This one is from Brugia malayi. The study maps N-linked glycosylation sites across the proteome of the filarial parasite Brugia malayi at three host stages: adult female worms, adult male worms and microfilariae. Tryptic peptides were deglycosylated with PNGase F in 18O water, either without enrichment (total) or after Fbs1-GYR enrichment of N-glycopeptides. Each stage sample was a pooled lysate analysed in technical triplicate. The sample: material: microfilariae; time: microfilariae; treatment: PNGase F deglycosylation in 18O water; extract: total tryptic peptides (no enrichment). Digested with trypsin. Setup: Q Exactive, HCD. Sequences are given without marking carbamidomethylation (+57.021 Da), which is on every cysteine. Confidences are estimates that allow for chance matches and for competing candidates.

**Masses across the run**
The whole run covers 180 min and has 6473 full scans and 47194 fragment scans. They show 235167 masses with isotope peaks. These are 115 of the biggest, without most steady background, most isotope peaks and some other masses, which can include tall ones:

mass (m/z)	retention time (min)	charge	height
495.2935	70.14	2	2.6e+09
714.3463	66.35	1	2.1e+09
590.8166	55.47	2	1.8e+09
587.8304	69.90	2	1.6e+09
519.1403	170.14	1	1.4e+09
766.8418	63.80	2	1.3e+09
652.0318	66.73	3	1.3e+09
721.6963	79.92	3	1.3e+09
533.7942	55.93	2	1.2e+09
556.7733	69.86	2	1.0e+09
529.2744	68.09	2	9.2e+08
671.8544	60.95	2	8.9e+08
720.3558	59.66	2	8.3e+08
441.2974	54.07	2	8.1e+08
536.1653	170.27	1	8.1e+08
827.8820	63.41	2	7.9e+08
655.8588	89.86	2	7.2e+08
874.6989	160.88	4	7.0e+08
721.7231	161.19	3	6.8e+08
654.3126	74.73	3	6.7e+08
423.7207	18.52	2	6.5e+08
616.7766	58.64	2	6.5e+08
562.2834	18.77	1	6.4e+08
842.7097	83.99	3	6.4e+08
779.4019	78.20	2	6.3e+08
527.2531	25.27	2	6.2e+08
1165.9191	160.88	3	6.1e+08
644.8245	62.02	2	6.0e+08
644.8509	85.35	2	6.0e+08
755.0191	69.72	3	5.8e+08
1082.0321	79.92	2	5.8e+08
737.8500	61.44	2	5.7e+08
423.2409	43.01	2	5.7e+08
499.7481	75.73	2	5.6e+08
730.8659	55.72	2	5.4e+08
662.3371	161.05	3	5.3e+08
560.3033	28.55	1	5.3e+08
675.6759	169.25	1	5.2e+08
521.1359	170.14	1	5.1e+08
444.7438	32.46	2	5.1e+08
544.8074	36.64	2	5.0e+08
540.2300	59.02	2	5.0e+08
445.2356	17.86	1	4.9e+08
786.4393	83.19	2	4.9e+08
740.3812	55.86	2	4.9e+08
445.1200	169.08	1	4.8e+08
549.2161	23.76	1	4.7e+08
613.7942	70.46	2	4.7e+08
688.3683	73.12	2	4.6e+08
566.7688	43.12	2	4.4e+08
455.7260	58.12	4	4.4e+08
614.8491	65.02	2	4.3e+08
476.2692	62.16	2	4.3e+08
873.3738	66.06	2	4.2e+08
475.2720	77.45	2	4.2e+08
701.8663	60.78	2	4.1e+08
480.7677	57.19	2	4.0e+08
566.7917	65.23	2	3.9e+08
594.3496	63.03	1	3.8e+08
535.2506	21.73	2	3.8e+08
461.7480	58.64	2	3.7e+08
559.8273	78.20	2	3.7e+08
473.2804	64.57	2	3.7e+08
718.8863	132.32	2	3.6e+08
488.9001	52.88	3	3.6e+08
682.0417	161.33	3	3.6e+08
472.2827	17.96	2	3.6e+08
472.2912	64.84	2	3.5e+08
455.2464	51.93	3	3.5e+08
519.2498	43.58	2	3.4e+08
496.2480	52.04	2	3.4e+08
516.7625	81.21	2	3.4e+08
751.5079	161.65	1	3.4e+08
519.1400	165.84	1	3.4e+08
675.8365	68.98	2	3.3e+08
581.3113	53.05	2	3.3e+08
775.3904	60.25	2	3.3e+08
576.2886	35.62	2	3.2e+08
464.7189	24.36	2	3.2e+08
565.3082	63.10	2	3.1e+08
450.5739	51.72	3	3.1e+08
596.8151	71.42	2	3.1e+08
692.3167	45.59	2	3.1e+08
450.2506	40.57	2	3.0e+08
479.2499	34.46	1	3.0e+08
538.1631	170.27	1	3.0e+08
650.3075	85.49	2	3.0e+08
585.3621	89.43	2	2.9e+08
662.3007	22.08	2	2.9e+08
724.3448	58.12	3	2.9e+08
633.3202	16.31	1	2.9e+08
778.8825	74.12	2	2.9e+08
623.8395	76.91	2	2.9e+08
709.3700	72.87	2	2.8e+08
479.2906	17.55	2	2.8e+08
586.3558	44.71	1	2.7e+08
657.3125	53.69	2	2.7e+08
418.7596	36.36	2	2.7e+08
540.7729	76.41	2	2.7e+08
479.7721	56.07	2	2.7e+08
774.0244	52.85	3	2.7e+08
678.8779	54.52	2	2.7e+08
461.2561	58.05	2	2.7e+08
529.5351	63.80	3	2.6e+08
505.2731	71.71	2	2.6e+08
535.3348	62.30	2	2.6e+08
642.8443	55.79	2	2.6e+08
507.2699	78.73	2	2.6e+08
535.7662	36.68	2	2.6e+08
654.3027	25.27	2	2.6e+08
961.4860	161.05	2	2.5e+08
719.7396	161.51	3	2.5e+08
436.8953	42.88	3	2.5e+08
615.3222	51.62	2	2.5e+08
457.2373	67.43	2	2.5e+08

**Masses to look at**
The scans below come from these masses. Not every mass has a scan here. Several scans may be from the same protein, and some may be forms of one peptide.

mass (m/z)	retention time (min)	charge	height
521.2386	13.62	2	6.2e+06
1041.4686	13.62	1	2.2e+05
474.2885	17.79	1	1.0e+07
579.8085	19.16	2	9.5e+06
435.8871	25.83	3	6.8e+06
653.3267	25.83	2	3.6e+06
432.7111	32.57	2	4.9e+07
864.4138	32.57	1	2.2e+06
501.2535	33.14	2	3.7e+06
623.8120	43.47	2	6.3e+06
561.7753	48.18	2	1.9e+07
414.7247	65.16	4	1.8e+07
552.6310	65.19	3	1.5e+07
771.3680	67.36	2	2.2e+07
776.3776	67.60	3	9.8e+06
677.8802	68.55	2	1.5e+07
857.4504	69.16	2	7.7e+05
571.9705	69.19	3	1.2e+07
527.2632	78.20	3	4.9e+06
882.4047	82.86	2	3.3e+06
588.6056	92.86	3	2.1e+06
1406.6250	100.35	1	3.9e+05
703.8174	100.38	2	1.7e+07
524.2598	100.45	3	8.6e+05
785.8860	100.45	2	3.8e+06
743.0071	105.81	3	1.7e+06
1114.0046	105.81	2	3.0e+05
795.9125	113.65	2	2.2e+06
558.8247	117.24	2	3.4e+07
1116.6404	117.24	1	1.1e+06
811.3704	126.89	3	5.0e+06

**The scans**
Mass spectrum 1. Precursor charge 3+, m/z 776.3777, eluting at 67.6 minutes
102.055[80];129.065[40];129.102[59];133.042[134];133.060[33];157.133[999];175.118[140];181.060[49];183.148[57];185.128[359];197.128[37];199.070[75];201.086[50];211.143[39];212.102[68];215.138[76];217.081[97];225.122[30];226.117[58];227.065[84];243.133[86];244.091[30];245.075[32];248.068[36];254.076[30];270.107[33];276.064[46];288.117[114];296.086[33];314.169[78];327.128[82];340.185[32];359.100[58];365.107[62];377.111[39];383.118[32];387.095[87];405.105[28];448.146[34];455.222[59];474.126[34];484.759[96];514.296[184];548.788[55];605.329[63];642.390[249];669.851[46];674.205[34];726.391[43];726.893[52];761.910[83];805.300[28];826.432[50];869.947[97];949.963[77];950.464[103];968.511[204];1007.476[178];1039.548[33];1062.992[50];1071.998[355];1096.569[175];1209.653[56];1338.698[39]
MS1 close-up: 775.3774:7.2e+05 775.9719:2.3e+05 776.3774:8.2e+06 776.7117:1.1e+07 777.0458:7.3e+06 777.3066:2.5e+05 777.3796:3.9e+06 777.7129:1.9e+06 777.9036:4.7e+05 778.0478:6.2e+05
Fragment ions:
| m/z | ion |
|---|---|
| 102.055 | Imm-E |
| 129.065 | GA internal |
| 133.042 | Imm-C(cam) |
| 157.133 | a2 |
| 175.118 | y1 |
| 183.148 | PL-28 internal |
| 185.128 | b2 |
| 199.070 | SE-18 internal |
| 201.086 | EA internal |
| 211.143 | PL internal |
| 212.102 | PN internal |
| 215.138 | IE-28 internal |
| 217.081 | SE internal |
| 225.122 | IE-18 internal |
| 226.117 | GAP internal |
| 227.065 | ED-18 internal |
| 243.133 | IE internal |
| 245.075 | ED internal |
| 248.068 | CS internal |
| 270.107 | SEA-18 internal |
| 276.064 | DC internal |
| 288.117 | SEA internal |
| 314.169 | b3 |
| 327.128 | PND internal |
| 340.185 | PLE internal |
| 359.100 | CSE-18 internal |
| 377.111 | CSE internal |
| 387.095 | EDC-18 internal |
| 405.105 | EDC internal |
| 448.146 | CSEA internal |
| 455.222 | PNDK internal |
| 484.759 | y8^2 |
| 514.296 | y4 |
| 548.788 | y10^2 |
| 605.329 | y11^2 |
| 642.390 | y5 |
| 669.851 | y12^2 |
| 726.391 | y13^2 |
| 726.893 | y13^2+i |
| 761.910 | y14^2 |
| 805.300 | b7 |
| 826.432 | y15^2 |
| 869.947 | y16^2 |
| 949.963 | y17^2 |
| 950.464 | y17^2+i |
| 968.511 | y8 |
| 1007.476 | y18^2 |
| 1039.548 | y9 |
| 1062.992 | y19-18^2 |
| 1071.998 | y19^2 |
| 1096.569 | y10 |
| 1209.653 | y11 |
| 1338.698 | y12 |
Rank 1: AIEDCSEALEIGAPNDKPLER
Match confidence: 99%
Next best: none
From: Bm2551 (Bm1_18850, A0A8L7SZK8)

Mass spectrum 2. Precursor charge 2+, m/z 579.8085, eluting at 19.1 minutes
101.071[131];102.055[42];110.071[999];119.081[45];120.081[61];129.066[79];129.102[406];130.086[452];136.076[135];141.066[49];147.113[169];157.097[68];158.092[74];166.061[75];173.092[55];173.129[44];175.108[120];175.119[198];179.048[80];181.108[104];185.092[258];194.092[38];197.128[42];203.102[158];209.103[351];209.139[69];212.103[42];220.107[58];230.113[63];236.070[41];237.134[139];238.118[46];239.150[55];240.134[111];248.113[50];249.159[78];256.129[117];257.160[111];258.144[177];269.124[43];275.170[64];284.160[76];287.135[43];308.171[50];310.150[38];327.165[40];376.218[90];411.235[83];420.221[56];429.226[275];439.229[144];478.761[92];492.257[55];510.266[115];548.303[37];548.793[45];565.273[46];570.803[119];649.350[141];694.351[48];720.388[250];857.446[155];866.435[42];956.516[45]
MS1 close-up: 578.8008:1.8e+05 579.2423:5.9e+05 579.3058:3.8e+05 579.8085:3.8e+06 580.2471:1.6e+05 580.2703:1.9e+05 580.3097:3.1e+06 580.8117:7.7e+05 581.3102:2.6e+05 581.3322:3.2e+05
Fragment ions:
| m/z | ion |
|---|---|
| 101.071 | Imm-Q |
| 110.071 | Imm-H |
| 129.102 | y1-18 |
| 130.086 | y1-17 |
| 147.113 | y1 |
| 173.092 | AT internal |
| 175.108 | a2 |
| 181.108 | HA-28 internal |
| 185.092 | b2-18 |
| 203.102 | b2 |
| 209.103 | HA internal |
| 209.139 | VH-28 internal |
| 212.103 | TQ-18 internal |
| 230.113 | TQ internal |
| 237.134 | VH internal |
| 257.160 | y2-18 |
| 258.144 | y2-17 |
| 275.170 | y2 |
| 284.160 | b3-18 |
| 308.171 | VHA internal |
| 310.150 | HAT internal |
| 376.218 | y3 |
| 411.235 | a4 |
| 420.221 | y8-18^2 |
| 429.226 | y8^2 |
| 439.229 | b4 |
| 478.761 | y9^2 |
| 492.257 | b5-18 |
| 510.266 | b5 |
| 548.303 | y5 |
| 570.803 | prec-18^2 |
| 649.350 | y6 |
| 694.351 | b7-18 |
| 720.388 | y7 |
| 857.446 | y8 |
| 866.435 | b9-18 |
| 956.516 | y9 |
Rank 1: TTVHATTATQK
Match confidence: 99%
Next best: none
From: Glyceraldehyde-3-phosphate dehydrogenase (G3PD, P48812)

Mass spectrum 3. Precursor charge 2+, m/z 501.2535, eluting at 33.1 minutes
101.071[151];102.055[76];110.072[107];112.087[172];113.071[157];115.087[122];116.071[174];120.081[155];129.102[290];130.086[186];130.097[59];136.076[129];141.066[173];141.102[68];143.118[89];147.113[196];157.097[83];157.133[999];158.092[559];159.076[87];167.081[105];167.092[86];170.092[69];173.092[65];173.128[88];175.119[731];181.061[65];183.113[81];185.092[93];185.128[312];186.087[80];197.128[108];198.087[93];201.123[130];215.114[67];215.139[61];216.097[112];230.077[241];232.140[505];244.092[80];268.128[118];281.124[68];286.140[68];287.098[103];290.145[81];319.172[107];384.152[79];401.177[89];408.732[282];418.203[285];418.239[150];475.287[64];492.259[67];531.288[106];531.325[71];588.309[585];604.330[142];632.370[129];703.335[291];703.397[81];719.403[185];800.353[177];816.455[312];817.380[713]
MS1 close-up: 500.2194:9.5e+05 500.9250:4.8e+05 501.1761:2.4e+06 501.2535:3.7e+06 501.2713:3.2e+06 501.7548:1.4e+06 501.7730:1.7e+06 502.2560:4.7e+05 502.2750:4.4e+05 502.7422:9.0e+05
Fragment ions:
| m/z | ion |
|---|---|
| 101.071 | Imm-Q |
| 112.087 | Imm-R-17 |
| 157.133 | a2 |
| 158.092 | y1-17 |
| 175.119 | y1 |
| 185.128 | b2 |
| 216.097 | QD-28 internal |
| 230.077 | ND internal |
| 244.092 | QD internal |
| 286.140 | DGI internal |
| 287.098 | NDG internal |
| 290.145 | y2 |
| 401.177 | y3-17 |
| 418.203 | y3 |
| 531.288 | y4 |
| 588.309 | y5 |
| 703.335 | y6 |
| 800.353 | y7-17 |
| 817.380 | y7 |
Rank 1: ALNDGIQDR
Match confidence: 99%
Next best: none
From: Bm2551 (Bm1_18850, A0A8L7SZK8)
Further peaks fit a co-eluting peptide: NAPSTIVGSR (2+, m/z 501.27): b2 186.087, y3 319.172, y4 418.239, y5 531.325, y6 632.370, y7 719.403, y8 816.455

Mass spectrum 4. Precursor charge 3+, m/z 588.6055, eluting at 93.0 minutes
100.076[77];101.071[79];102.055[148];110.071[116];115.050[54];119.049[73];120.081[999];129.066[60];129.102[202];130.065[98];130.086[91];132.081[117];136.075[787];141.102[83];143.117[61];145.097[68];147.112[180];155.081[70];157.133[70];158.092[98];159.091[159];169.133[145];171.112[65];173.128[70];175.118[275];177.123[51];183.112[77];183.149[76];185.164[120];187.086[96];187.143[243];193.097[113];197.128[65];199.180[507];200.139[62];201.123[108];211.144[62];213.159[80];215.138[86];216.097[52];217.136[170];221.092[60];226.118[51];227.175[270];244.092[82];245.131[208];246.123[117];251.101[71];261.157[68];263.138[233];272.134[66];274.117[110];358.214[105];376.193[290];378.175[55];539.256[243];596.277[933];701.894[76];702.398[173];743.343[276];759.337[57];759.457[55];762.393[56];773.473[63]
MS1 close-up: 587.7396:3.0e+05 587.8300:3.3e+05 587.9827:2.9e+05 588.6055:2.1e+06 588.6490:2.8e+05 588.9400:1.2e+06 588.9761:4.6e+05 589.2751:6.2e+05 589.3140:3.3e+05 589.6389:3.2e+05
Fragment ions:
| m/z | ion |
|---|---|
| 102.055 | Imm-E |
| 136.075 | Imm-Y |
| 158.092 | y1-17 |
| 159.091 | Imm-W |
| 175.118 | y1 |
| 199.180 | a2 |
| 227.175 | b2 |
| 272.134 | y2-17 |
| 376.193 | y3 |
| 539.256 | y4 |
| 596.277 | y5 |
| 759.337 | y6 |
Rank 1: LIAWYDNEYGYSNR
Match confidence: 99%
Next best: none
From: Glyceraldehyde-3-phosphate dehydrogenase (G3PD, P48812)

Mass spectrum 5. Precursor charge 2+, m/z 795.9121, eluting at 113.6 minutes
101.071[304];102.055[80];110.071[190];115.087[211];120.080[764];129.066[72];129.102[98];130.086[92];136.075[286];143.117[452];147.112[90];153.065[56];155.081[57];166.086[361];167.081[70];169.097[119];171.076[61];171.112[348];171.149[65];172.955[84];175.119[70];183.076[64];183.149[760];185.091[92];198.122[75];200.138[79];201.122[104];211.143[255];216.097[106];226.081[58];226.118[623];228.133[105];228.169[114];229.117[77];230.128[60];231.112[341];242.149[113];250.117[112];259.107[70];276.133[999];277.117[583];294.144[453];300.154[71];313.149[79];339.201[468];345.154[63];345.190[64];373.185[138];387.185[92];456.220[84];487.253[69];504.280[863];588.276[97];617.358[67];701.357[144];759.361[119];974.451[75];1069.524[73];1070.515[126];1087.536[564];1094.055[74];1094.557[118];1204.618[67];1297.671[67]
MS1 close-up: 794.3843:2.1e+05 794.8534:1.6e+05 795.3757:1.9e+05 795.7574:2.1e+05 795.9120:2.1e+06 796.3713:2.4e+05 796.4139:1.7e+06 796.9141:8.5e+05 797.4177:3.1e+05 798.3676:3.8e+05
Fragment ions:
| m/z | ion |
|---|---|
| 101.071 | Imm-Q |
| 102.055 | Imm-E |
| 120.080 | Imm-F |
| 143.117 | a2 |
| 166.086 | y1 |
| 167.081 | SP-18 internal |
| 171.112 | b2 |
| 183.149 | IP-28 internal |
| 185.091 | SP internal |
| 198.122 | PQ-28 internal |
| 200.138 | NI-28 internal |
| 201.122 | VE-28 internal |
| 211.143 | IP internal |
| 216.097 | TN internal |
| 226.118 | PQ internal |
| 228.133 | NI internal |
| 229.117 | VE internal |
| 242.149 | IQ internal |
| 276.133 | y2-18 |
| 277.117 | y2-17 |
| 294.144 | y2 |
| 300.154 | b3 |
| 313.149 | SPQ internal |
| 339.201 | PIQ internal |
| 373.185 | PQF internal |
| 387.185 | b4 |
| 487.253 | y4-17 |
| 504.280 | y4 |
| 588.276 | PQFTN internal |
| 617.358 | y5 |
| 701.357 | PQFTNI internal |
| 759.361 | b7 |
| 974.451 | b9 |
| 1069.524 | b10-18 |
| 1070.515 | b10-17 |
| 1087.536 | b10 |
| 1297.671 | b12 |
Rank 1: AVESPQFTNIPIQF
Match confidence: 99%
Next best: none
From: Bm6045, isoform b (Bm6591, A0A1P6C8F6)

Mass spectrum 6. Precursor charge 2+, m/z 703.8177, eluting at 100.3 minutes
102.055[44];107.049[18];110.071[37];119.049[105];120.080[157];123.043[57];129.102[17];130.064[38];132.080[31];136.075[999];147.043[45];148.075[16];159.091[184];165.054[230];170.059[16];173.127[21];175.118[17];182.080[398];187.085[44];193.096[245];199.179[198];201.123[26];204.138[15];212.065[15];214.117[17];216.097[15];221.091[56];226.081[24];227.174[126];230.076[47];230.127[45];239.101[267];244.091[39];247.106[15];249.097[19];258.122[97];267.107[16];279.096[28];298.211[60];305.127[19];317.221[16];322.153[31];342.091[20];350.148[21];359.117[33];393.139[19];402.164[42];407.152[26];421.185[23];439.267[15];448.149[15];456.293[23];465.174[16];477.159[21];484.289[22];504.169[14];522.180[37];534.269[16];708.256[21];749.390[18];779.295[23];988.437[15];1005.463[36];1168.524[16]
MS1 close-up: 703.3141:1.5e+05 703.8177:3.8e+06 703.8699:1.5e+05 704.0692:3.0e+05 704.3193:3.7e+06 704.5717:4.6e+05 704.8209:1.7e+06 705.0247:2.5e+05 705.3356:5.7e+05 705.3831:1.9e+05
Compared with scan 4, the neutral mass is about 357.17 Da lighter. The peaks in common include that scan's b2. Moved by the same mass: scan 4's y4 to 182.080 (y1 here), y5 to 239.101 (y2 here), y6 to 402.164 (y3 here).
Fragment ions:
| m/z | ion |
|---|---|
| 102.055 | Imm-E |
| 136.075 | Imm-Y |
| 159.091 | Imm-W |
| 182.080 | y1 |
| 199.179 | a2 |
| 216.097 | NE-28 internal |
| 221.091 | y2-18 |
| 226.081 | NE-18 internal |
| 227.174 | b2 |
| 230.076 | DN internal |
| 230.127 | AW-28 internal |
| 239.101 | y2 |
| 244.091 | NE internal |
| 258.122 | AW internal |
| 279.096 | YD internal |
| 298.211 | b3 |
| 322.153 | WY-28 internal |
| 350.148 | WY internal |
| 359.117 | DNE internal |
| 393.139 | YDN internal |
| 402.164 | y3 |
| 407.152 | NEY internal |
| 421.185 | AWY internal |
| 456.293 | a4 |
| 465.174 | WYD internal |
| 484.289 | b4 |
| 522.180 | YDNE internal |
| 534.269 | IAWY internal |
| 988.437 | b8-17 |
| 1005.463 | b8 |
| 1168.524 | b9 |
Rank 1: LIAWYDNEYGY
Match confidence: 99%
Next best: none
From: Glyceraldehyde-3-phosphate dehydrogenase (G3PD, P48812)

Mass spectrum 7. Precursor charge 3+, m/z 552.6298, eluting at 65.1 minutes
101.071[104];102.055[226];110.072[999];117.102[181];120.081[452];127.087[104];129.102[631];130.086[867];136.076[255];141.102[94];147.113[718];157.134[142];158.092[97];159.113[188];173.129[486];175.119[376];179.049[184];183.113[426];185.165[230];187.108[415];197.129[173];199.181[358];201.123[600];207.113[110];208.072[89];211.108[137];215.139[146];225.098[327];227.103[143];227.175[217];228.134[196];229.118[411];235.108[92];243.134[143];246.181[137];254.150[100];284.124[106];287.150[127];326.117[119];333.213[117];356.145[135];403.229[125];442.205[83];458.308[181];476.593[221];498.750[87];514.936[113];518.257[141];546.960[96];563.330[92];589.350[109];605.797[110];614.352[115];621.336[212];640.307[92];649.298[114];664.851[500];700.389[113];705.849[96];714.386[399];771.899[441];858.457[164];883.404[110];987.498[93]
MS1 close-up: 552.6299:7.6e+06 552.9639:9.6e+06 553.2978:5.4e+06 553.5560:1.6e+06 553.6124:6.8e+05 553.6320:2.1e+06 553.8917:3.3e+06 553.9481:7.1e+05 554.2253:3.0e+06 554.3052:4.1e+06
Fragment ions:
| m/z | ion |
|---|---|
| 102.055 | Imm-E |
| 110.072 | Imm-H |
| 120.081 | Imm-F |
| 129.102 | y1-18 |
| 130.086 | y1-17 |
| 147.113 | y1 |
| 159.113 | VS-28 internal |
| 187.108 | VS internal |
| 201.123 | a2 |
| 211.108 | b2-18 |
| 215.139 | y4-17^2 |
| 225.098 | SH internal |
| 227.103 | PE internal |
| 229.118 | b2 |
| 243.134 | EL internal |
| 246.181 | y2 |
| 333.213 | y3 |
| 356.145 | PEE internal |
| 476.593 | y12^3 |
| 514.936 | y13^3 |
| 546.960 | prec-17^3 |
| 605.797 | b10^2 |
| 621.336 | y10^2 |
| 664.851 | y11^2 |
| 705.849 | b12^2 |
| 714.386 | y12^2 |
| 771.899 | y13^2 |
Rank 1: LDVSHFRPEELSVK
Match confidence: 99%
Next best: none
From: Bm6045, isoform b (Bm6591, A0A1P6C8F6)

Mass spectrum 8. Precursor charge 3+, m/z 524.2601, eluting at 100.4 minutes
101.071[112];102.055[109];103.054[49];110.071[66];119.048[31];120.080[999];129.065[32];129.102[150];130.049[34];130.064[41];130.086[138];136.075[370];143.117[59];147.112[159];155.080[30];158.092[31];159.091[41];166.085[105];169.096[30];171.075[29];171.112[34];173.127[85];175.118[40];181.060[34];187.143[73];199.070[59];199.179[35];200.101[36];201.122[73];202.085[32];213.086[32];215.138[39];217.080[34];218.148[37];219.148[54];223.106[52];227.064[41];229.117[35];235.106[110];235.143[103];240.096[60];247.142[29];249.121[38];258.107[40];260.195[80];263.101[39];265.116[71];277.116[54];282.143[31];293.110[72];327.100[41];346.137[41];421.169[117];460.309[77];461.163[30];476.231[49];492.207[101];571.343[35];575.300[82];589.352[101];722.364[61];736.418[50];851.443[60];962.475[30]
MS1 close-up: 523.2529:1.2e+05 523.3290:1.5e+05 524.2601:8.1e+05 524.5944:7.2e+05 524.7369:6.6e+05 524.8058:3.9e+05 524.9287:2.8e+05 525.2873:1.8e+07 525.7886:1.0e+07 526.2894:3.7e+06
Fragment ions:
| m/z | ion |
|---|---|
| 101.071 | Imm-Q |
| 102.055 | Imm-E |
| 120.080 | Imm-F |
| 129.102 | y1-18 |
| 130.086 | y1-17 |
| 136.075 | Imm-Y |
| 143.117 | AV-28 internal |
| 147.112 | y1 |
| 171.112 | AV internal |
| 173.127 | SL-28 internal |
| 187.143 | y3^2 |
| 199.070 | ES-18 internal |
| 200.101 | QA internal |
| 201.122 | SL internal |
| 217.080 | ES internal |
| 229.117 | VE internal |
| 235.106 | DF-28 internal |
| 240.096 | EQ-18 internal |
| 249.121 | FE-28 internal |
| 258.107 | EQ internal |
| 260.195 | y2 |
| 263.101 | DF internal |
| 265.116 | a2 |
| 277.116 | FE internal |
| 293.110 | b2 |
| 421.169 | b3 |
| 460.309 | y4 |
| 492.207 | b4 |
| 571.343 | y5-18 |
| 589.352 | y5 |
| 736.418 | y6 |
| 851.443 | y7 |
| 962.475 | y8-18 |
Rank 1: YEQAVEDFESLLK
Match confidence: 99%
Next best: none
From: Bm2551 (Bm1_18850, A0A8L7SZK8)

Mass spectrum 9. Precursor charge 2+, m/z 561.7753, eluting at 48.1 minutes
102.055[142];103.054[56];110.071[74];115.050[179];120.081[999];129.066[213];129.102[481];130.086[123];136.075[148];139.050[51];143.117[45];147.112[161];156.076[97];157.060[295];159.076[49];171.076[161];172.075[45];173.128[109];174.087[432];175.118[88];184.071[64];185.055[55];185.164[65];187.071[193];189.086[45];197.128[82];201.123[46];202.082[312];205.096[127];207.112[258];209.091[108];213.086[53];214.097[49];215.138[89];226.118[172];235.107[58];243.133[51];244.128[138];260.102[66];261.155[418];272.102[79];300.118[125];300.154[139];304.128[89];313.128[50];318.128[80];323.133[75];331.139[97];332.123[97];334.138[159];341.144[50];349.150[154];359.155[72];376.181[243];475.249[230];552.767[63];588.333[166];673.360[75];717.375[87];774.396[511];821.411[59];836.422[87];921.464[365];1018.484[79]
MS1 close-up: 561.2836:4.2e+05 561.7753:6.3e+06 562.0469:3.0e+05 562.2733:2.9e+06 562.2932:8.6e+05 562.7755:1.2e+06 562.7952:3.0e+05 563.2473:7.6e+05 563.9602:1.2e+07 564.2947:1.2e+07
Fragment ions:
| m/z | ion |
|---|---|
| 102.055 | Imm-E |
| 120.081 | Imm-F |
| 129.102 | y1-18 |
| 130.086 | y1-17 |
| 147.112 | y1 |
| 159.076 | GE-28 internal |
| 174.087 | a2 |
| 184.071 | b2-18 |
| 185.055 | b2-17 |
| 187.071 | GE internal |
| 202.082 | b2 |
| 205.096 | FG internal |
| 207.112 | SF-28 internal |
| 215.138 | EI-28 internal |
| 235.107 | SF internal |
| 243.133 | EI internal |
| 244.128 | y2-17 |
| 261.155 | y2 |
| 300.154 | GEI internal |
| 331.139 | b3-18 |
| 332.123 | b3-17 |
| 334.138 | FGE internal |
| 349.150 | b3 |
| 359.155 | y3-17 |
| 376.181 | y3 |
| 475.249 | y4 |
| 552.767 | prec-18^2 |
| 588.333 | y5 |
| 717.375 | y6 |
| 774.396 | y7 |
| 921.464 | y8 |
Rank 1: NSFGEIVDNK
Match confidence: 99%
Next best: none
From: Bm6045, isoform b (Bm6591, A0A1P6C8F6)

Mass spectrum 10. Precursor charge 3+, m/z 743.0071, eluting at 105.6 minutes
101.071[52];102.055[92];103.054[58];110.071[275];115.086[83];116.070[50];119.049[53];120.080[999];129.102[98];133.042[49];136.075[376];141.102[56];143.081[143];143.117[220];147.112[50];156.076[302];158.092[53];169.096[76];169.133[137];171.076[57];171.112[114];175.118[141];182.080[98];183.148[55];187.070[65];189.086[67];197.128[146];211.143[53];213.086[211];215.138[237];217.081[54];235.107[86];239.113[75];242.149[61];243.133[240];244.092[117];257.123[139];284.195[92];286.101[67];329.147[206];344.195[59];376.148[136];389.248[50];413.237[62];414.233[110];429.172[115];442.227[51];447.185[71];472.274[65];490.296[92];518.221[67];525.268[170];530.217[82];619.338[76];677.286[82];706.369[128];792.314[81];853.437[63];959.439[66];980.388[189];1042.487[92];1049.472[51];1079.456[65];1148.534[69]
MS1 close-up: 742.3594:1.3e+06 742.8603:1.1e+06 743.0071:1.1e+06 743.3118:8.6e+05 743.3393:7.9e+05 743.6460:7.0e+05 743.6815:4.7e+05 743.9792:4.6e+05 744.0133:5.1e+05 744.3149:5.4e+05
Fragment ions:
| m/z | ion |
|---|---|
| 101.071 | Imm-Q |
| 102.055 | Imm-E |
| 110.071 | Imm-H |
| 120.080 | Imm-F |
| 136.075 | Imm-Y |
| 143.117 | a2 |
| 156.076 | y1 |
| 171.076 | ST-18 internal |
| 171.112 | b2 |
| 189.086 | ST internal |
| 215.138 | LE-28 internal |
| 217.081 | TD internal |
| 239.113 | y2-18 |
| 243.133 | LE internal |
| 244.092 | DQ internal |
| 257.123 | y2 |
| 284.195 | b3 |
| 413.237 | b4 |
| 414.233 | QVVS internal |
| 429.172 | y4 |
| 442.227 | DQVV internal |
| 447.185 | y8^2 |
| 530.217 | y5 |
| 677.286 | y6 |
| 792.314 | y7 |
| 980.388 | y9 |
| 1049.472 | b9 |
| 1079.456 | y10 |
| 1148.534 | b10 |
Rank 1: GILEYTEDQVVSTDFTGDTH
Match confidence: 99%
Next best: none
From: Glyceraldehyde-3-phosphate dehydrogenase (G3PD, P48812)

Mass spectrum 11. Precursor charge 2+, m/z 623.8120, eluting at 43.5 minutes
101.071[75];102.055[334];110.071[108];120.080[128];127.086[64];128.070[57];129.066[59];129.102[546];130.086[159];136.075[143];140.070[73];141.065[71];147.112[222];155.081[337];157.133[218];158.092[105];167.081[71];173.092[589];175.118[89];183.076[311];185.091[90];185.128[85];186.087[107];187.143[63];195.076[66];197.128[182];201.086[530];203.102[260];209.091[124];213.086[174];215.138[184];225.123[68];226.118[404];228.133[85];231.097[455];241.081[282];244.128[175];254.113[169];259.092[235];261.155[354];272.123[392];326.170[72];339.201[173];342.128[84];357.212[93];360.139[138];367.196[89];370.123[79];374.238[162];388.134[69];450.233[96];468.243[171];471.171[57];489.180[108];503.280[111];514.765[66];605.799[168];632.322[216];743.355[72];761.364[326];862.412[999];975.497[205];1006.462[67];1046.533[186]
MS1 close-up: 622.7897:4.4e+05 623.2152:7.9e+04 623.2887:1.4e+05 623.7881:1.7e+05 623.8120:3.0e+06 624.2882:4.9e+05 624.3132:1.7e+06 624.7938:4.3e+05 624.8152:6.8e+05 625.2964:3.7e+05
Fragment ions:
| m/z | ion |
|---|---|
| 102.055 | a1 |
| 129.102 | y1-18 |
| 130.086 | y1-17 |
| 147.112 | y1 |
| 157.133 | AL-28 internal |
| 173.092 | a2 |
| 183.076 | b2-18 |
| 185.128 | AL internal |
| 187.143 | LT-28 internal |
| 197.128 | LT-18 internal |
| 201.086 | b2 |
| 203.102 | TE-28 internal |
| 213.086 | TE-18 internal |
| 215.138 | LT internal |
| 228.133 | LN internal |
| 231.097 | TE internal |
| 241.081 | EE-18 internal |
| 244.128 | a3 |
| 254.113 | b3-18 |
| 259.092 | EE internal |
| 261.155 | y2 |
| 272.123 | b3 |
| 342.128 | TEE-18 internal |
| 357.212 | y3-17 |
| 360.139 | TEE internal |
| 367.196 | b4-18 |
| 370.123 | EEE-18 internal |
| 374.238 | y3 |
| 388.134 | EEE internal |
| 468.243 | b5-18 |
| 489.180 | TEEE internal |
| 503.280 | y4 |
| 514.765 | y9-18^2 |
| 632.322 | y5 |
| 743.355 | y6-18 |
| 761.364 | y6 |
| 862.412 | y7 |
| 975.497 | y8 |
| 1046.533 | y9 |
Rank 1: EAALTEEELNK
Match confidence: 99%
Next best: none
From: Bm2551 (Bm1_18850, A0A8L7SZK8)

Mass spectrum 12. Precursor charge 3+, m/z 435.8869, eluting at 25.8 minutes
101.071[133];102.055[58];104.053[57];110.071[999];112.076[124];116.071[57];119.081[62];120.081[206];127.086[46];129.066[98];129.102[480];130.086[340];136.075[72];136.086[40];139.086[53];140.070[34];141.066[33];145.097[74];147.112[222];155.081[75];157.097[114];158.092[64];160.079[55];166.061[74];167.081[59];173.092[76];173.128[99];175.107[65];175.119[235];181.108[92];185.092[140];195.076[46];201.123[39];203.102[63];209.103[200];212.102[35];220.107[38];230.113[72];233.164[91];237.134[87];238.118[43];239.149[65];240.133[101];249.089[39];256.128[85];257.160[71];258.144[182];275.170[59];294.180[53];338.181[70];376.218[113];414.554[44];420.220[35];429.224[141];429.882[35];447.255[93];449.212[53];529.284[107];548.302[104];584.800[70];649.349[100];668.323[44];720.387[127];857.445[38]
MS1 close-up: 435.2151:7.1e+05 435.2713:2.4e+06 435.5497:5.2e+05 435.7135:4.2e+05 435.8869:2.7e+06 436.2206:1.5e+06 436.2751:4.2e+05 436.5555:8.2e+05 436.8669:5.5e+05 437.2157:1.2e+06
Compared with scan 2, the neutral mass is about 147.04 Da heavier. The peaks in common include scan 2's y1, y2, y3, y5, y6, y7, y8 and y8^2.
Fragment ions:
| m/z | ion |
|---|---|
| 101.071 | Imm-Q |
| 104.053 | Imm-M |
| 110.071 | Imm-H |
| 129.102 | y1-18 |
| 130.086 | y1-17 |
| 145.097 | AT-28 internal |
| 147.112 | y1 |
| 155.081 | AT-18 internal |
| 173.092 | AT internal |
| 173.128 | TV-28 internal |
| 175.107 | TT-28 internal |
| 181.108 | HA-28 internal |
| 185.092 | b2-64 |
| 201.123 | TV internal |
| 203.102 | TT internal |
| 209.103 | HA internal |
| 212.102 | TQ-18 internal |
| 230.113 | TQ internal |
| 237.134 | VH internal |
| 249.089 | b2 |
| 257.160 | y2-18 |
| 258.144 | y2-17 |
| 275.170 | y2 |
| 338.181 | TVH internal |
| 376.218 | y3 |
| 414.554 | prec-64^3 |
| 420.220 | y8-18^2 |
| 429.224 | y8^2 |
| 429.882 | prec-18^3 |
| 447.255 | y4 |
| 529.284 | y10^2 |
| 548.302 | y5 |
| 649.349 | y6 |
| 720.387 | y7 |
| 857.445 | y8 |
Rank 1: M[Oxidation]TTVHATTATQK
Match confidence: 99%
Next best: none
From: Glyceraldehyde-3-phosphate dehydrogenase (G3PD, P48812)

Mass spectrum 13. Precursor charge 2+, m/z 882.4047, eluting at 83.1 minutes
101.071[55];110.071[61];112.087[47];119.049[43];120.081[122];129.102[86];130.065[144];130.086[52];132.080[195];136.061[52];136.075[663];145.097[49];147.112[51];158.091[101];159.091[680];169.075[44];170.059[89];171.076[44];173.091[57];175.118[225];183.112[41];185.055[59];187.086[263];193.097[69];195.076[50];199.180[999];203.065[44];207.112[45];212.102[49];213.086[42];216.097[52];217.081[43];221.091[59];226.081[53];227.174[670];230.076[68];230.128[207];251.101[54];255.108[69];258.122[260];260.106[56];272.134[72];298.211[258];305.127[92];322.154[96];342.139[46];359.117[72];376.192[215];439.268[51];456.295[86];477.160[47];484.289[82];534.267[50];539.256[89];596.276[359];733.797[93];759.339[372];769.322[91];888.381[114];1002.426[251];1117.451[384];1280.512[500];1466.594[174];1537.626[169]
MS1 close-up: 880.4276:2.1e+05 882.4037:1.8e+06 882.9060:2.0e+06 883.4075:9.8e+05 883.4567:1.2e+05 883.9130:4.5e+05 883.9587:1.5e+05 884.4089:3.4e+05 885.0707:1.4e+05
Same neutral mass as scan 4, in a different charge state, but 10 min earlier. The peaks in common include that scan's b2, y1, y3, y4, y5 and y6.
Fragment ions:
| m/z | ion |
|---|---|
| 112.087 | Imm-R-17 |
| 136.075 | Imm-Y |
| 158.091 | y1-17 |
| 159.091 | Imm-W |
| 175.118 | y1 |
| 193.097 | YG-28 internal |
| 199.180 | a2 |
| 221.091 | YG internal |
| 227.174 | b2 |
| 230.076 | DN internal |
| 230.128 | AW-28 internal |
| 251.101 | YS internal |
| 258.122 | AW internal |
| 272.134 | y2-17 |
| 298.211 | b3 |
| 359.117 | DNE internal |
| 376.192 | y3 |
| 456.295 | a4 |
| 484.289 | b4 |
| 534.267 | IAWY internal |
| 539.256 | y4 |
| 596.276 | y5 |
| 733.797 | y11^2 |
| 759.339 | y6 |
| 769.322 | y12^2 |
| 888.381 | y7 |
| 1002.426 | y8 |
| 1117.451 | y9 |
| 1280.512 | y10 |
| 1466.594 | y11 |
| 1537.626 | y12 |
Rank 1: LIAWYDNEYGYSNR
Match confidence: 99%
Next best: none
From: Glyceraldehyde-3-phosphate dehydrogenase (G3PD, P48812)

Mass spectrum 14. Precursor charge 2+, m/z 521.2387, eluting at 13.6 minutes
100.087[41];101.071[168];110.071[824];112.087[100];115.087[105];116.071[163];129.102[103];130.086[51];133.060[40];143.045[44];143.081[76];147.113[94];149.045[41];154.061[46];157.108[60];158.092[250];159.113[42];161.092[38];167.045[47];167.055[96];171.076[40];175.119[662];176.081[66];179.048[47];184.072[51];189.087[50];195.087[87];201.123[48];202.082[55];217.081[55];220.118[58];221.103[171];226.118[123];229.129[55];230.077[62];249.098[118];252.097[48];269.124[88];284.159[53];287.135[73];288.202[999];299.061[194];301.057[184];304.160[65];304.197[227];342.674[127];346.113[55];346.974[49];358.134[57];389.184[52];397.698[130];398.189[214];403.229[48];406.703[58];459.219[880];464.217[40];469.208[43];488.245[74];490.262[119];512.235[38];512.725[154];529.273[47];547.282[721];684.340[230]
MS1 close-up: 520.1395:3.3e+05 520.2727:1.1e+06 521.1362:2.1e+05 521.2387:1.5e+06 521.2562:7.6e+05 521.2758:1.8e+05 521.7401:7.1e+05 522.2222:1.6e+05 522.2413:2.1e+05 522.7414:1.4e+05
Fragment ions:
| m/z | ion |
|---|---|
| 101.071 | Imm-Q |
| 110.071 | Imm-H |
| 112.087 | Imm-R-17 |
| 157.108 | y1-18 |
| 158.092 | y1-17 |
| 175.119 | y1 |
| 195.087 | HG internal |
| 202.082 | a2 |
| 230.077 | b2 |
| 287.135 | y2-17 |
| 304.160 | y2 |
| 342.674 | y6^2 |
| 358.134 | b3 |
| 397.698 | y7-18^2 |
| 398.189 | y7-17^2 |
| 403.229 | y3 |
| 406.703 | y7^2 |
| 464.217 | y8^2 |
| 490.262 | y4 |
| 512.235 | prec-18^2 |
| 512.725 | prec-17^2 |
| 529.273 | y5-18 |
| 547.282 | y5 |
| 684.340 | y6 |
Rank 1: NDQHGSVER
Match confidence: 99%
Next best: none
From: Bm6045, isoform b (Bm6591, A0A1P6C8F6)

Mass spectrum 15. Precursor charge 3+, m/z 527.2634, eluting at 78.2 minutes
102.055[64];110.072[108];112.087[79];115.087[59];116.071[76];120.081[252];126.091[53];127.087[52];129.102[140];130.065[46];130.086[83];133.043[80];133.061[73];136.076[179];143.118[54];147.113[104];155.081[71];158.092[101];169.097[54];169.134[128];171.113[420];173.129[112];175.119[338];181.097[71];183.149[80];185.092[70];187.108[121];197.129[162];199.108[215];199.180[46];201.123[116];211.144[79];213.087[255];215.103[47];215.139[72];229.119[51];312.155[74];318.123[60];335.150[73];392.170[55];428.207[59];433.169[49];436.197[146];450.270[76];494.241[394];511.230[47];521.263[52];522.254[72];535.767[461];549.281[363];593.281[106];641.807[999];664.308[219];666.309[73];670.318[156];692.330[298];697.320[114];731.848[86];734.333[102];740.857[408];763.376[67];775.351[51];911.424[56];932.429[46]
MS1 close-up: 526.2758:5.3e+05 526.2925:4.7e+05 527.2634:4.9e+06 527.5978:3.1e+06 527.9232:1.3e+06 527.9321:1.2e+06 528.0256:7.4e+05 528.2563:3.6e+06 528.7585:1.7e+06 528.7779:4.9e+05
Fragment ions:
| m/z | ion |
|---|---|
| 112.087 | Imm-R-17 |
| 133.043 | Imm-C(cam) |
| 158.092 | y1-17 |
| 169.097 | VS-18 internal |
| 169.134 | a2 |
| 171.113 | PT-28 internal |
| 175.119 | y1 |
| 181.097 | PT-18 internal |
| 187.108 | VS internal |
| 197.129 | b2 |
| 199.108 | PT internal |
| 201.123 | DL-28 internal |
| 215.103 | VD internal |
| 215.139 | LT internal |
| 229.119 | DL internal |
| 318.123 | y2-17 |
| 335.150 | y2 |
| 428.207 | y11^3 |
| 433.169 | PTPD[Cation:Na] internal |
| 436.197 | y3 |
| 494.241 | y13^3 |
| 521.263 | prec-18^3 |
| 549.281 | y4 |
| 593.281 | y10^2 |
| 641.807 | y11^2 |
| 664.308 | y5 |
| 692.330 | y12^2 |
| 731.848 | y13-18^2 |
| 740.857 | y13^2 |
| 763.376 | y6 |
Rank 1: VPTPDVSVVDLTCR and a sodium ion in place of a proton (+21.982 Da), position not fixed by the fragments
Match confidence: 90%
Next best: none
From: Glyceraldehyde-3-phosphate dehydrogenase (G3PD, P48812)

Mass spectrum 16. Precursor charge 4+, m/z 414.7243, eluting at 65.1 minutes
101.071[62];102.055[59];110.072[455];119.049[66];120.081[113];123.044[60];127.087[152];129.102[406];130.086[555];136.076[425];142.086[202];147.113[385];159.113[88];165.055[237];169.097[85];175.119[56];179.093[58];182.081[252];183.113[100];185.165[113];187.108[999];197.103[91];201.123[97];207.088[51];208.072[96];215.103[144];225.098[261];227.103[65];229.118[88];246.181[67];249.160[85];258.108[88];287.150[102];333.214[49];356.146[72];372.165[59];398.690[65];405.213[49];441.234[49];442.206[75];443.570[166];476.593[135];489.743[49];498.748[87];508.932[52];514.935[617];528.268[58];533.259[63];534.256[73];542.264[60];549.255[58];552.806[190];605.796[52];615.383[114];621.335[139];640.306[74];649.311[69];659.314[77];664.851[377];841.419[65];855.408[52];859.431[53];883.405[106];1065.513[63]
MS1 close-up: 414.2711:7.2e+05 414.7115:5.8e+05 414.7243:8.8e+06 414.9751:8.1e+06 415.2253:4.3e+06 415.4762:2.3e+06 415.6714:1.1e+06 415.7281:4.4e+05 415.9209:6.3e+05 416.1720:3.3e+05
The same neutral mass as scan 7, at another charge and at about the same time. The peaks in common include scan 7's b10^2, y1, y2, y3, y10^2, y11^2, y12^3 and y13^3.
Fragment ions:
| m/z | ion |
|---|---|
| 102.055 | Imm-E |
| 110.072 | Imm-H |
| 120.081 | Imm-F |
| 129.102 | y1-18 |
| 130.086 | y1-17 |
| 147.113 | y1 |
| 201.123 | a2 |
| 229.118 | b2 |
| 246.181 | y2 |
| 333.214 | y3 |
| 356.146 | PEE internal |
| 372.165 | SHF internal |
| 441.234 | HFR internal |
| 443.570 | y11^3 |
| 476.593 | y12^3 |
| 514.935 | y13^3 |
| 528.268 | SHFR internal |
| 552.806 | y9^2 |
| 605.796 | b10^2 |
| 621.335 | y10^2 |
| 664.851 | y11^2 |
Rank 1: LDVSHFRPEELSVK
Match confidence: 99%
Next best: none
From: Bm6045, isoform b (Bm6591, A0A1P6C8F6)

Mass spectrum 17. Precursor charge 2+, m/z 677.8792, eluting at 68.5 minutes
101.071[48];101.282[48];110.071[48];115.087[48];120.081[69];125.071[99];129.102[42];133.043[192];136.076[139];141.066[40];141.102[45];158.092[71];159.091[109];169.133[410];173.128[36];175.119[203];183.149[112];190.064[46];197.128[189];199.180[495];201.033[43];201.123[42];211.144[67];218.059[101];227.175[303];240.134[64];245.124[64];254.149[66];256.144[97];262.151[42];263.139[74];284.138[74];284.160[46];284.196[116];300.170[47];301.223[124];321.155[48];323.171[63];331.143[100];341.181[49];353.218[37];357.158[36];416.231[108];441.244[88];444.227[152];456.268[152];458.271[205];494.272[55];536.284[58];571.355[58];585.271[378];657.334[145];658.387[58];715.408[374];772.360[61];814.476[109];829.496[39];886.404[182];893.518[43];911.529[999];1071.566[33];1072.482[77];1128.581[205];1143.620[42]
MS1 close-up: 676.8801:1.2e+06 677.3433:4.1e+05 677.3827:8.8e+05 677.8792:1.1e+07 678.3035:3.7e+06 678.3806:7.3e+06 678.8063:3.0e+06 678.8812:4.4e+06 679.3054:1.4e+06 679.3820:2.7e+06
Fragment ions:
| m/z | ion |
|---|---|
| 133.043 | Imm-C(cam) |
| 158.092 | y1-17 |
| 169.133 | PV-28 internal |
| 173.128 | SL-28 internal |
| 175.119 | y1 |
| 183.149 | LP-28 internal |
| 190.064 | GC-28 internal |
| 197.128 | PV internal |
| 199.180 | a2 |
| 201.123 | SL internal |
| 211.144 | LP internal |
| 218.059 | GC internal |
| 227.175 | b2 |
| 245.124 | y2-17 |
| 254.149 | PVG internal |
| 262.151 | y2 |
| 284.160 | PVS internal |
| 284.196 | b3 |
| 331.143 | LGC internal |
| 341.181 | PVGS internal |
| 357.158 | CPV internal |
| 416.231 | a4 |
| 441.244 | y4-17 |
| 444.227 | b4 |
| 456.268 | y9^2 |
| 458.271 | y4 |
| 536.284 | y10^2 |
| 571.355 | y5 |
| 658.387 | y6 |
| 715.408 | y7 |
| 814.476 | y8 |
| 893.518 | y9-18 |
| 911.529 | y9 |
| 1071.566 | y10 |
| 1128.581 | y11 |
Rank 1: LLGCPVGSLPVSR
Match confidence: 99%
Next best: none
From: Bm5712, isoform a (Bm5712, A0A0J9Y643)

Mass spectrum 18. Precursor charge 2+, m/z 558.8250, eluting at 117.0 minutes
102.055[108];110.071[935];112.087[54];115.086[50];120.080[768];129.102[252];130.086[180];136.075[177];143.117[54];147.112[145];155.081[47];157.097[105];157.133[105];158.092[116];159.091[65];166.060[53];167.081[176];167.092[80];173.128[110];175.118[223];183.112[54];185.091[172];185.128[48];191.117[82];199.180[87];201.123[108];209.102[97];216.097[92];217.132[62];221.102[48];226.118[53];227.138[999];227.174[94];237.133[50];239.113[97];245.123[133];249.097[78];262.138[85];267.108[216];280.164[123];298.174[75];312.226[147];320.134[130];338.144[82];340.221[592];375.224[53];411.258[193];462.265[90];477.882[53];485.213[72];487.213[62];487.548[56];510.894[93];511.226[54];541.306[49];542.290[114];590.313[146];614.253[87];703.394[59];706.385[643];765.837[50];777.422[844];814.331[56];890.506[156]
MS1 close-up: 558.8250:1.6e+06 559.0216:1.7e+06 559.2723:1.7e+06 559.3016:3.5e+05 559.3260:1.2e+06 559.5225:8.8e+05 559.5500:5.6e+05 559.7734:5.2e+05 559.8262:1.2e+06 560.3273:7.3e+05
Fragment ions:
| m/z | ion |
|---|---|
| 112.087 | Imm-R-17 |
| 120.080 | Imm-F |
| 157.097 | PS-28 internal |
| 157.133 | LA-28 internal |
| 158.092 | y1-17 |
| 167.081 | PS-18 internal |
| 173.128 | SL-28 internal |
| 175.118 | y1 |
| 183.112 | SL-18 internal |
| 185.091 | PS internal |
| 185.128 | LA internal |
| 199.180 | LL-28 internal |
| 201.123 | SL internal |
| 227.138 | b2 |
| 227.174 | LL internal |
| 245.123 | y2-17 |
| 280.164 | y5^2 |
| 298.174 | PSL internal |
| 312.226 | a3 |
| 340.221 | b3 |
| 411.258 | b4 |
| 462.265 | y4 |
| 541.306 | y5-18 |
| 542.290 | y5-17 |
| 706.385 | y6 |
| 777.422 | y7 |
| 890.506 | y8 |
Rank 1: [Acetyl]-ALLAFPSLSR
Match confidence: 99%
Next best: none
From: Bm6045, isoform b (Bm6591, A0A1P6C8F6)

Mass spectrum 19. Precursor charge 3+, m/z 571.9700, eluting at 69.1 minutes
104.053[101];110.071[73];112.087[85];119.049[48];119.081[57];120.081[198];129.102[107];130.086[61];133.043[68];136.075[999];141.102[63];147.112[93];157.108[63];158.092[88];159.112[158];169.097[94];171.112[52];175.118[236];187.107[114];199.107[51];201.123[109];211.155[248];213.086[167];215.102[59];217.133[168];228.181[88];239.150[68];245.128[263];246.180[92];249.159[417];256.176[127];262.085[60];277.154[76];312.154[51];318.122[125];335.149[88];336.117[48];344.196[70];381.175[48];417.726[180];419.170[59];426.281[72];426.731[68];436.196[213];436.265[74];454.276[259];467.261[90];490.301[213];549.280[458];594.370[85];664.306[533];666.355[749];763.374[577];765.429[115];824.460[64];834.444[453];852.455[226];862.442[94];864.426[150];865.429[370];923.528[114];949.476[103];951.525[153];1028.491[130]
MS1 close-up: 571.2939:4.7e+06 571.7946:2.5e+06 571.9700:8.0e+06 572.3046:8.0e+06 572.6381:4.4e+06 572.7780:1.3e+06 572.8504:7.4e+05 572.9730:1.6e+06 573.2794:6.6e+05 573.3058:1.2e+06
Against scan 15, the neutral mass is about 134.12 Da heavier. Shared peaks include scan 15's y1, y2, y3, y4, y5 and y6.
Fragment ions:
| m/z | ion |
|---|---|
| 112.087 | Imm-R-17 |
| 120.081 | b2-17^2 |
| 133.043 | Imm-C(cam) |
| 157.108 | y1-18 |
| 158.092 | y1-17 |
| 159.112 | VS-28 internal |
| 169.097 | VS-18 internal |
| 171.112 | PT-28 internal |
| 175.118 | y1 |
| 187.107 | VS internal |
| 199.107 | PT internal |
| 213.086 | PD internal |
| 215.102 | DV internal |
| 228.181 | a2 |
| 239.150 | b2-17 |
| 256.176 | b2 |
| 262.085 | TC internal |
| 312.154 | PDV internal |
| 318.122 | y2-17 |
| 335.149 | y2 |
| 417.726 | b8-18^2 |
| 419.170 | y3-17 |
| 426.281 | a4 |
| 426.731 | b8^2 |
| 436.196 | y3 |
| 436.265 | b4-18 |
| 454.276 | b4 |
| 467.261 | b9-18^2 |
| 549.280 | y4 |
| 664.306 | y5 |
| 666.355 | b6 |
| 763.374 | y6 |
| 765.429 | b7 |
| 824.460 | a8 |
| 834.444 | b8-18 |
| 852.455 | b8 |
| 862.442 | y7 |
| 923.528 | a9 |
| 949.476 | y8 |
| 951.525 | b9 |
Rank 1: RVPTPDVSVVDLTCR
Match confidence: 99%
Next best: none
From: Glyceraldehyde-3-phosphate dehydrogenase (G3PD, P48812)

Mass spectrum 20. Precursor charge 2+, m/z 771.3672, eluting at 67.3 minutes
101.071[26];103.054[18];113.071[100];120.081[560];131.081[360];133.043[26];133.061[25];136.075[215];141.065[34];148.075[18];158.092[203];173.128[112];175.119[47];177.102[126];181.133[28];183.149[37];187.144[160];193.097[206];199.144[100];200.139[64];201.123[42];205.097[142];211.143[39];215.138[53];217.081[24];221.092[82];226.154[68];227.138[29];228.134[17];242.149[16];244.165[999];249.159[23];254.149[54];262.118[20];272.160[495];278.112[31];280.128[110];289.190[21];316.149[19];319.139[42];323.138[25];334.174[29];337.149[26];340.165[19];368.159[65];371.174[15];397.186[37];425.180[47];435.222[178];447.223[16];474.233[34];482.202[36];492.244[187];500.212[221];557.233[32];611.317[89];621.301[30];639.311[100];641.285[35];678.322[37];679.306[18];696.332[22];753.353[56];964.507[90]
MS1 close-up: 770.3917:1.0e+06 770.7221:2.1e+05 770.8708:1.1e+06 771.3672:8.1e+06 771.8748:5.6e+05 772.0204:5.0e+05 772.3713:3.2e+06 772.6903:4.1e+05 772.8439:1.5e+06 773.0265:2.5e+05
Fragment ions: none made
Rank 1: no peptide assigned

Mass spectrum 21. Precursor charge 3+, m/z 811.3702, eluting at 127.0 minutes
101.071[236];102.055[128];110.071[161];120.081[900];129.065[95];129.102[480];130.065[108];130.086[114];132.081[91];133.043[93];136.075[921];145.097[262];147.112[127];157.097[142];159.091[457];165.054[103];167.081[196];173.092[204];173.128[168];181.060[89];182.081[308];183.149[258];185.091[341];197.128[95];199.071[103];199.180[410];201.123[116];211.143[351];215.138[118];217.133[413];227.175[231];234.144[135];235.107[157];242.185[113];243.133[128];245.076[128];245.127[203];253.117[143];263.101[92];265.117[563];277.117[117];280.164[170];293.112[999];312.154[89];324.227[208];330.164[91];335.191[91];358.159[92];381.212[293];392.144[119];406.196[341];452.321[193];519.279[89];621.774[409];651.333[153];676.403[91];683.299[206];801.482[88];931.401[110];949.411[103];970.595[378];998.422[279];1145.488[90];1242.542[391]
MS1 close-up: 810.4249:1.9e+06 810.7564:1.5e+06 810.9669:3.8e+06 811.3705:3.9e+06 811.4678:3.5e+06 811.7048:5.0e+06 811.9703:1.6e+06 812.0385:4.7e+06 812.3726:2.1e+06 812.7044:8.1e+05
Fragment ions:
| m/z | ion |
|---|---|
| 101.071 | Imm-Q |
| 102.055 | Imm-E |
| 120.081 | Imm-F |
| 129.102 | y1-18 |
| 130.086 | y1-17 |
| 133.043 | Imm-C(cam) |
| 147.112 | y1 |
| 159.091 | Imm-W |
| 199.180 | a2 |
| 227.175 | b2 |
| 234.144 | y2 |
| 335.191 | y3 |
| 358.159 | LED internal |
| 392.144 | EDF internal |
| 621.774 | y10^2 |
| 683.299 | y6 |
| 931.401 | b8-18 |
| 949.411 | b8 |
| 998.422 | y8 |
| 1145.488 | y9 |
| 1242.542 | y10 |
Rank 1: LLEDFEDSLQPFWECSTTSK
Match confidence: 90%
Next best: none
From: Bm6045, isoform b (Bm6591, A0A1P6C8F6)

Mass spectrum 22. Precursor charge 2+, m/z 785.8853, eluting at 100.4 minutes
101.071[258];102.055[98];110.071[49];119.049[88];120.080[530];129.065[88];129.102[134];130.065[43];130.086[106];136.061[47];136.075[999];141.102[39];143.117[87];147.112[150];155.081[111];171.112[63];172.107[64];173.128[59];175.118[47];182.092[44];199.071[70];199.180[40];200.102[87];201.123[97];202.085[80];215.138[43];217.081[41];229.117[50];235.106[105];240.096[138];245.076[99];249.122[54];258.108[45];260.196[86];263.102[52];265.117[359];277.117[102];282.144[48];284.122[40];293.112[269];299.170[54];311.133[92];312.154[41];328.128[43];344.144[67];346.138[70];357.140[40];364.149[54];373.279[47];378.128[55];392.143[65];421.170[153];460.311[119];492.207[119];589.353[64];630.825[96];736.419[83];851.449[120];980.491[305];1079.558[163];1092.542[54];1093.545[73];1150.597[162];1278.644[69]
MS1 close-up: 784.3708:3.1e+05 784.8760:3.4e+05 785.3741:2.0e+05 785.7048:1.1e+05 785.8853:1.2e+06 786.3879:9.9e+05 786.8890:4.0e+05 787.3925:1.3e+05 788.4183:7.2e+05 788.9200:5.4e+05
Same neutral mass as scan 8, at another charge and at about the same time. The peaks in common include that scan's b3, b4, y1, y2, y4, y5, y6 and y7.
Fragment ions:
| m/z | ion |
|---|---|
| 101.071 | Imm-Q |
| 102.055 | Imm-E |
| 120.080 | Imm-F |
| 129.102 | y1-18 |
| 130.086 | y1-17 |
| 136.075 | Imm-Y |
| 143.117 | AV-28 internal |
| 147.112 | y1 |
| 171.112 | AV internal |
| 172.107 | QA-28 internal |
| 173.128 | SL-28 internal |
| 199.071 | ES-18 internal |
| 200.102 | QA internal |
| 201.123 | SL internal |
| 217.081 | ES internal |
| 229.117 | VE internal |
| 235.106 | DF-28 internal |
| 240.096 | EQ-18 internal |
| 245.076 | ED internal |
| 249.122 | FE-28 internal |
| 258.108 | EQ internal |
| 260.196 | y2 |
| 263.102 | DF internal |
| 265.117 | a2 |
| 277.117 | FE internal |
| 293.112 | b2 |
| 299.170 | QAV internal |
| 344.144 | VED internal |
| 346.138 | FES-18 internal |
| 364.149 | FES internal |
| 373.279 | y3 |
| 392.143 | EDF internal |
| 421.170 | b3 |
| 460.311 | y4 |
| 492.207 | b4 |
| 589.353 | y5 |
| 630.825 | y11-18^2 |
| 736.419 | y6 |
| 851.449 | y7 |
| 980.491 | y8 |
| 1079.558 | y9 |
| 1150.597 | y10 |
| 1278.644 | y11 |
Rank 1: YEQAVEDFESLLK
Match confidence: 99%
Next best: none
From: Bm2551 (Bm1_18850, A0A8L7SZK8)

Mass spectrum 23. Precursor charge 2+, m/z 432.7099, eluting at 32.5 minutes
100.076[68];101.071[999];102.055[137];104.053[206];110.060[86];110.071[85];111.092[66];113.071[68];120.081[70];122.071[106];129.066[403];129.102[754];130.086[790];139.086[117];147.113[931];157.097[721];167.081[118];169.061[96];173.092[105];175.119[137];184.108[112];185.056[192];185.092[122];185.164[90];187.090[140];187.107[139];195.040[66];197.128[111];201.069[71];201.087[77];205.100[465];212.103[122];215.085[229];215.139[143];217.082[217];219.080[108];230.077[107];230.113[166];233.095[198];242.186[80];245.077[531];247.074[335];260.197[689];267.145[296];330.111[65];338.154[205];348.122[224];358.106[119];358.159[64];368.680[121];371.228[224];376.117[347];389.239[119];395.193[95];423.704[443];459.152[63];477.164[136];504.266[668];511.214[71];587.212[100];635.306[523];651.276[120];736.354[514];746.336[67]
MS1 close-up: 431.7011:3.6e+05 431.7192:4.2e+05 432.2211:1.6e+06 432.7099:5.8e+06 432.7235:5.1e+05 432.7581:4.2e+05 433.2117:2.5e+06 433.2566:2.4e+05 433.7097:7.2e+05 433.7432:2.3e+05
Fragment ions:
| m/z | ion |
|---|---|
| 101.071 | a2 |
| 102.055 | Imm-E |
| 104.053 | Imm-M |
| 129.066 | b2 |
| 129.102 | y1-18 |
| 130.086 | y1-17 |
| 147.113 | y1 |
| 173.092 | AT internal |
| 205.100 | TM-28 internal |
| 212.103 | b3-18 |
| 215.085 | TM-18 internal |
| 217.082 | DE-28 internal |
| 219.080 | MD-28 internal |
| 230.113 | b3 |
| 233.095 | TM internal |
| 242.186 | y2-18 |
| 245.077 | DE internal |
| 247.074 | MD internal |
| 260.197 | y2 |
| 330.111 | TMD-18 internal |
| 348.122 | TMD internal |
| 358.106 | MDE-18 internal |
| 358.159 | DEI internal |
| 368.680 | y6^2 |
| 371.228 | y3-18 |
| 376.117 | MDE internal |
| 389.239 | y3 |
| 395.193 | y7-18^2 |
| 423.704 | prec-18^2 |
| 477.164 | TMDE internal |
| 504.266 | y4 |
| 587.212 | b6-18 |
| 635.306 | y5 |
| 736.354 | y6 |
Rank 1: GATMDEIK
Match confidence: 99%
Next best: none
From: Glyceraldehyde-3-phosphate dehydrogenase (G3PD, P48812)

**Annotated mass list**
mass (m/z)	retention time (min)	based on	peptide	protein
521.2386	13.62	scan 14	NDQHGSVER	Bm6045, isoform b (A0A1P6C8F6)
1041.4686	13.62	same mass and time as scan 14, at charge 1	NDQHGSVER	Bm6045, isoform b (A0A1P6C8F6)
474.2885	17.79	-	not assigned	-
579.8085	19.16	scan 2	TTVHATTATQK	G3PD
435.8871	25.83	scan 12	M[Oxidation]TTVHATTATQK	G3PD
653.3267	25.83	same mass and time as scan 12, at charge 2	M[Oxidation]TTVHATTATQK	G3PD
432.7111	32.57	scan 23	GATMDEIK	G3PD
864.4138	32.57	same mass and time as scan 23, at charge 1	GATMDEIK	G3PD
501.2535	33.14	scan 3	ALNDGIQDR	Bm2551 (A0A8L7SZK8)
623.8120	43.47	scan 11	EAALTEEELNK	Bm2551 (A0A8L7SZK8)
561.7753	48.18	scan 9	NSFGEIVDNK	Bm6045, isoform b (A0A1P6C8F6)
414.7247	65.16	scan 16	LDVSHFRPEELSVK	Bm6045, isoform b (A0A1P6C8F6)
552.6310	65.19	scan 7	LDVSHFRPEELSVK	Bm6045, isoform b (A0A1P6C8F6)
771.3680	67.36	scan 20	not assigned	-
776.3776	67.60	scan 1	AIEDCSEALEIGAPNDKPLER	Bm2551 (A0A8L7SZK8)
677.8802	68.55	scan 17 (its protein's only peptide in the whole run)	LLGCPVGSLPVSR	Bm5712, isoform a (A0A0J9Y643) (rests on one peptide)
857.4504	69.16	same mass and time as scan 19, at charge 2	RVPTPDVSVVDLTCR	G3PD
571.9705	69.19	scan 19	RVPTPDVSVVDLTCR	G3PD
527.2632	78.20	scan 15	VPTPDVSVVDLTCR + a sodium ion in place of a proton (+21.982 Da) (site open)	G3PD
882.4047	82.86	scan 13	LIAWYDNEYGYSNR	G3PD
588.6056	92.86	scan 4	LIAWYDNEYGYSNR	G3PD
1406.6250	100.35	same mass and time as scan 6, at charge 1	LIAWYDNEYGY	G3PD
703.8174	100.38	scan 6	LIAWYDNEYGY	G3PD
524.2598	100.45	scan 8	YEQAVEDFESLLK	Bm2551 (A0A8L7SZK8)
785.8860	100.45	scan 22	YEQAVEDFESLLK	Bm2551 (A0A8L7SZK8)
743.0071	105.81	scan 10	GILEYTEDQVVSTDFTGDTH	G3PD
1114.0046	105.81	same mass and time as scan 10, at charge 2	GILEYTEDQVVSTDFTGDTH	G3PD
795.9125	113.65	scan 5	AVESPQFTNIPIQF	Bm6045, isoform b (A0A1P6C8F6)
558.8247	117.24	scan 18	[Acetyl]-ALLAFPSLSR	Bm6045, isoform b (A0A1P6C8F6)
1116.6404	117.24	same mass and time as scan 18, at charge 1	[Acetyl]-ALLAFPSLSR	Bm6045, isoform b (A0A1P6C8F6)
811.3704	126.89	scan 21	LLEDFEDSLQPFWECSTTSK	Bm6045, isoform b (A0A1P6C8F6)

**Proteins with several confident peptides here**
- Scans 1, 3, 8, 11 and 22: 4 peptides of Bm2551 (Bm1_18850, A0A8L7SZK8). These scans cover residues 45-53, 83-93, 156-176 and 188-200 of its 269 residues.
- Scans 2, 4, 6, 10, 12, 13, 15, 19 and 23: 8 peptides of Glyceraldehyde-3-phosphate dehydrogenase (G3PD, P48812). These scans cover residues 180-191, 239-253, 257-264, 277-296 and 315-328 of its 339 residues.
- Scans 5, 7, 9, 14, 16, 18 and 21: 6 peptides of Bm6045, isoform b (Bm6591, A0A1P6C8F6). These scans cover residues 2-11, 30-59, 66-79, 95-103 and 138-151 of its 158 residues.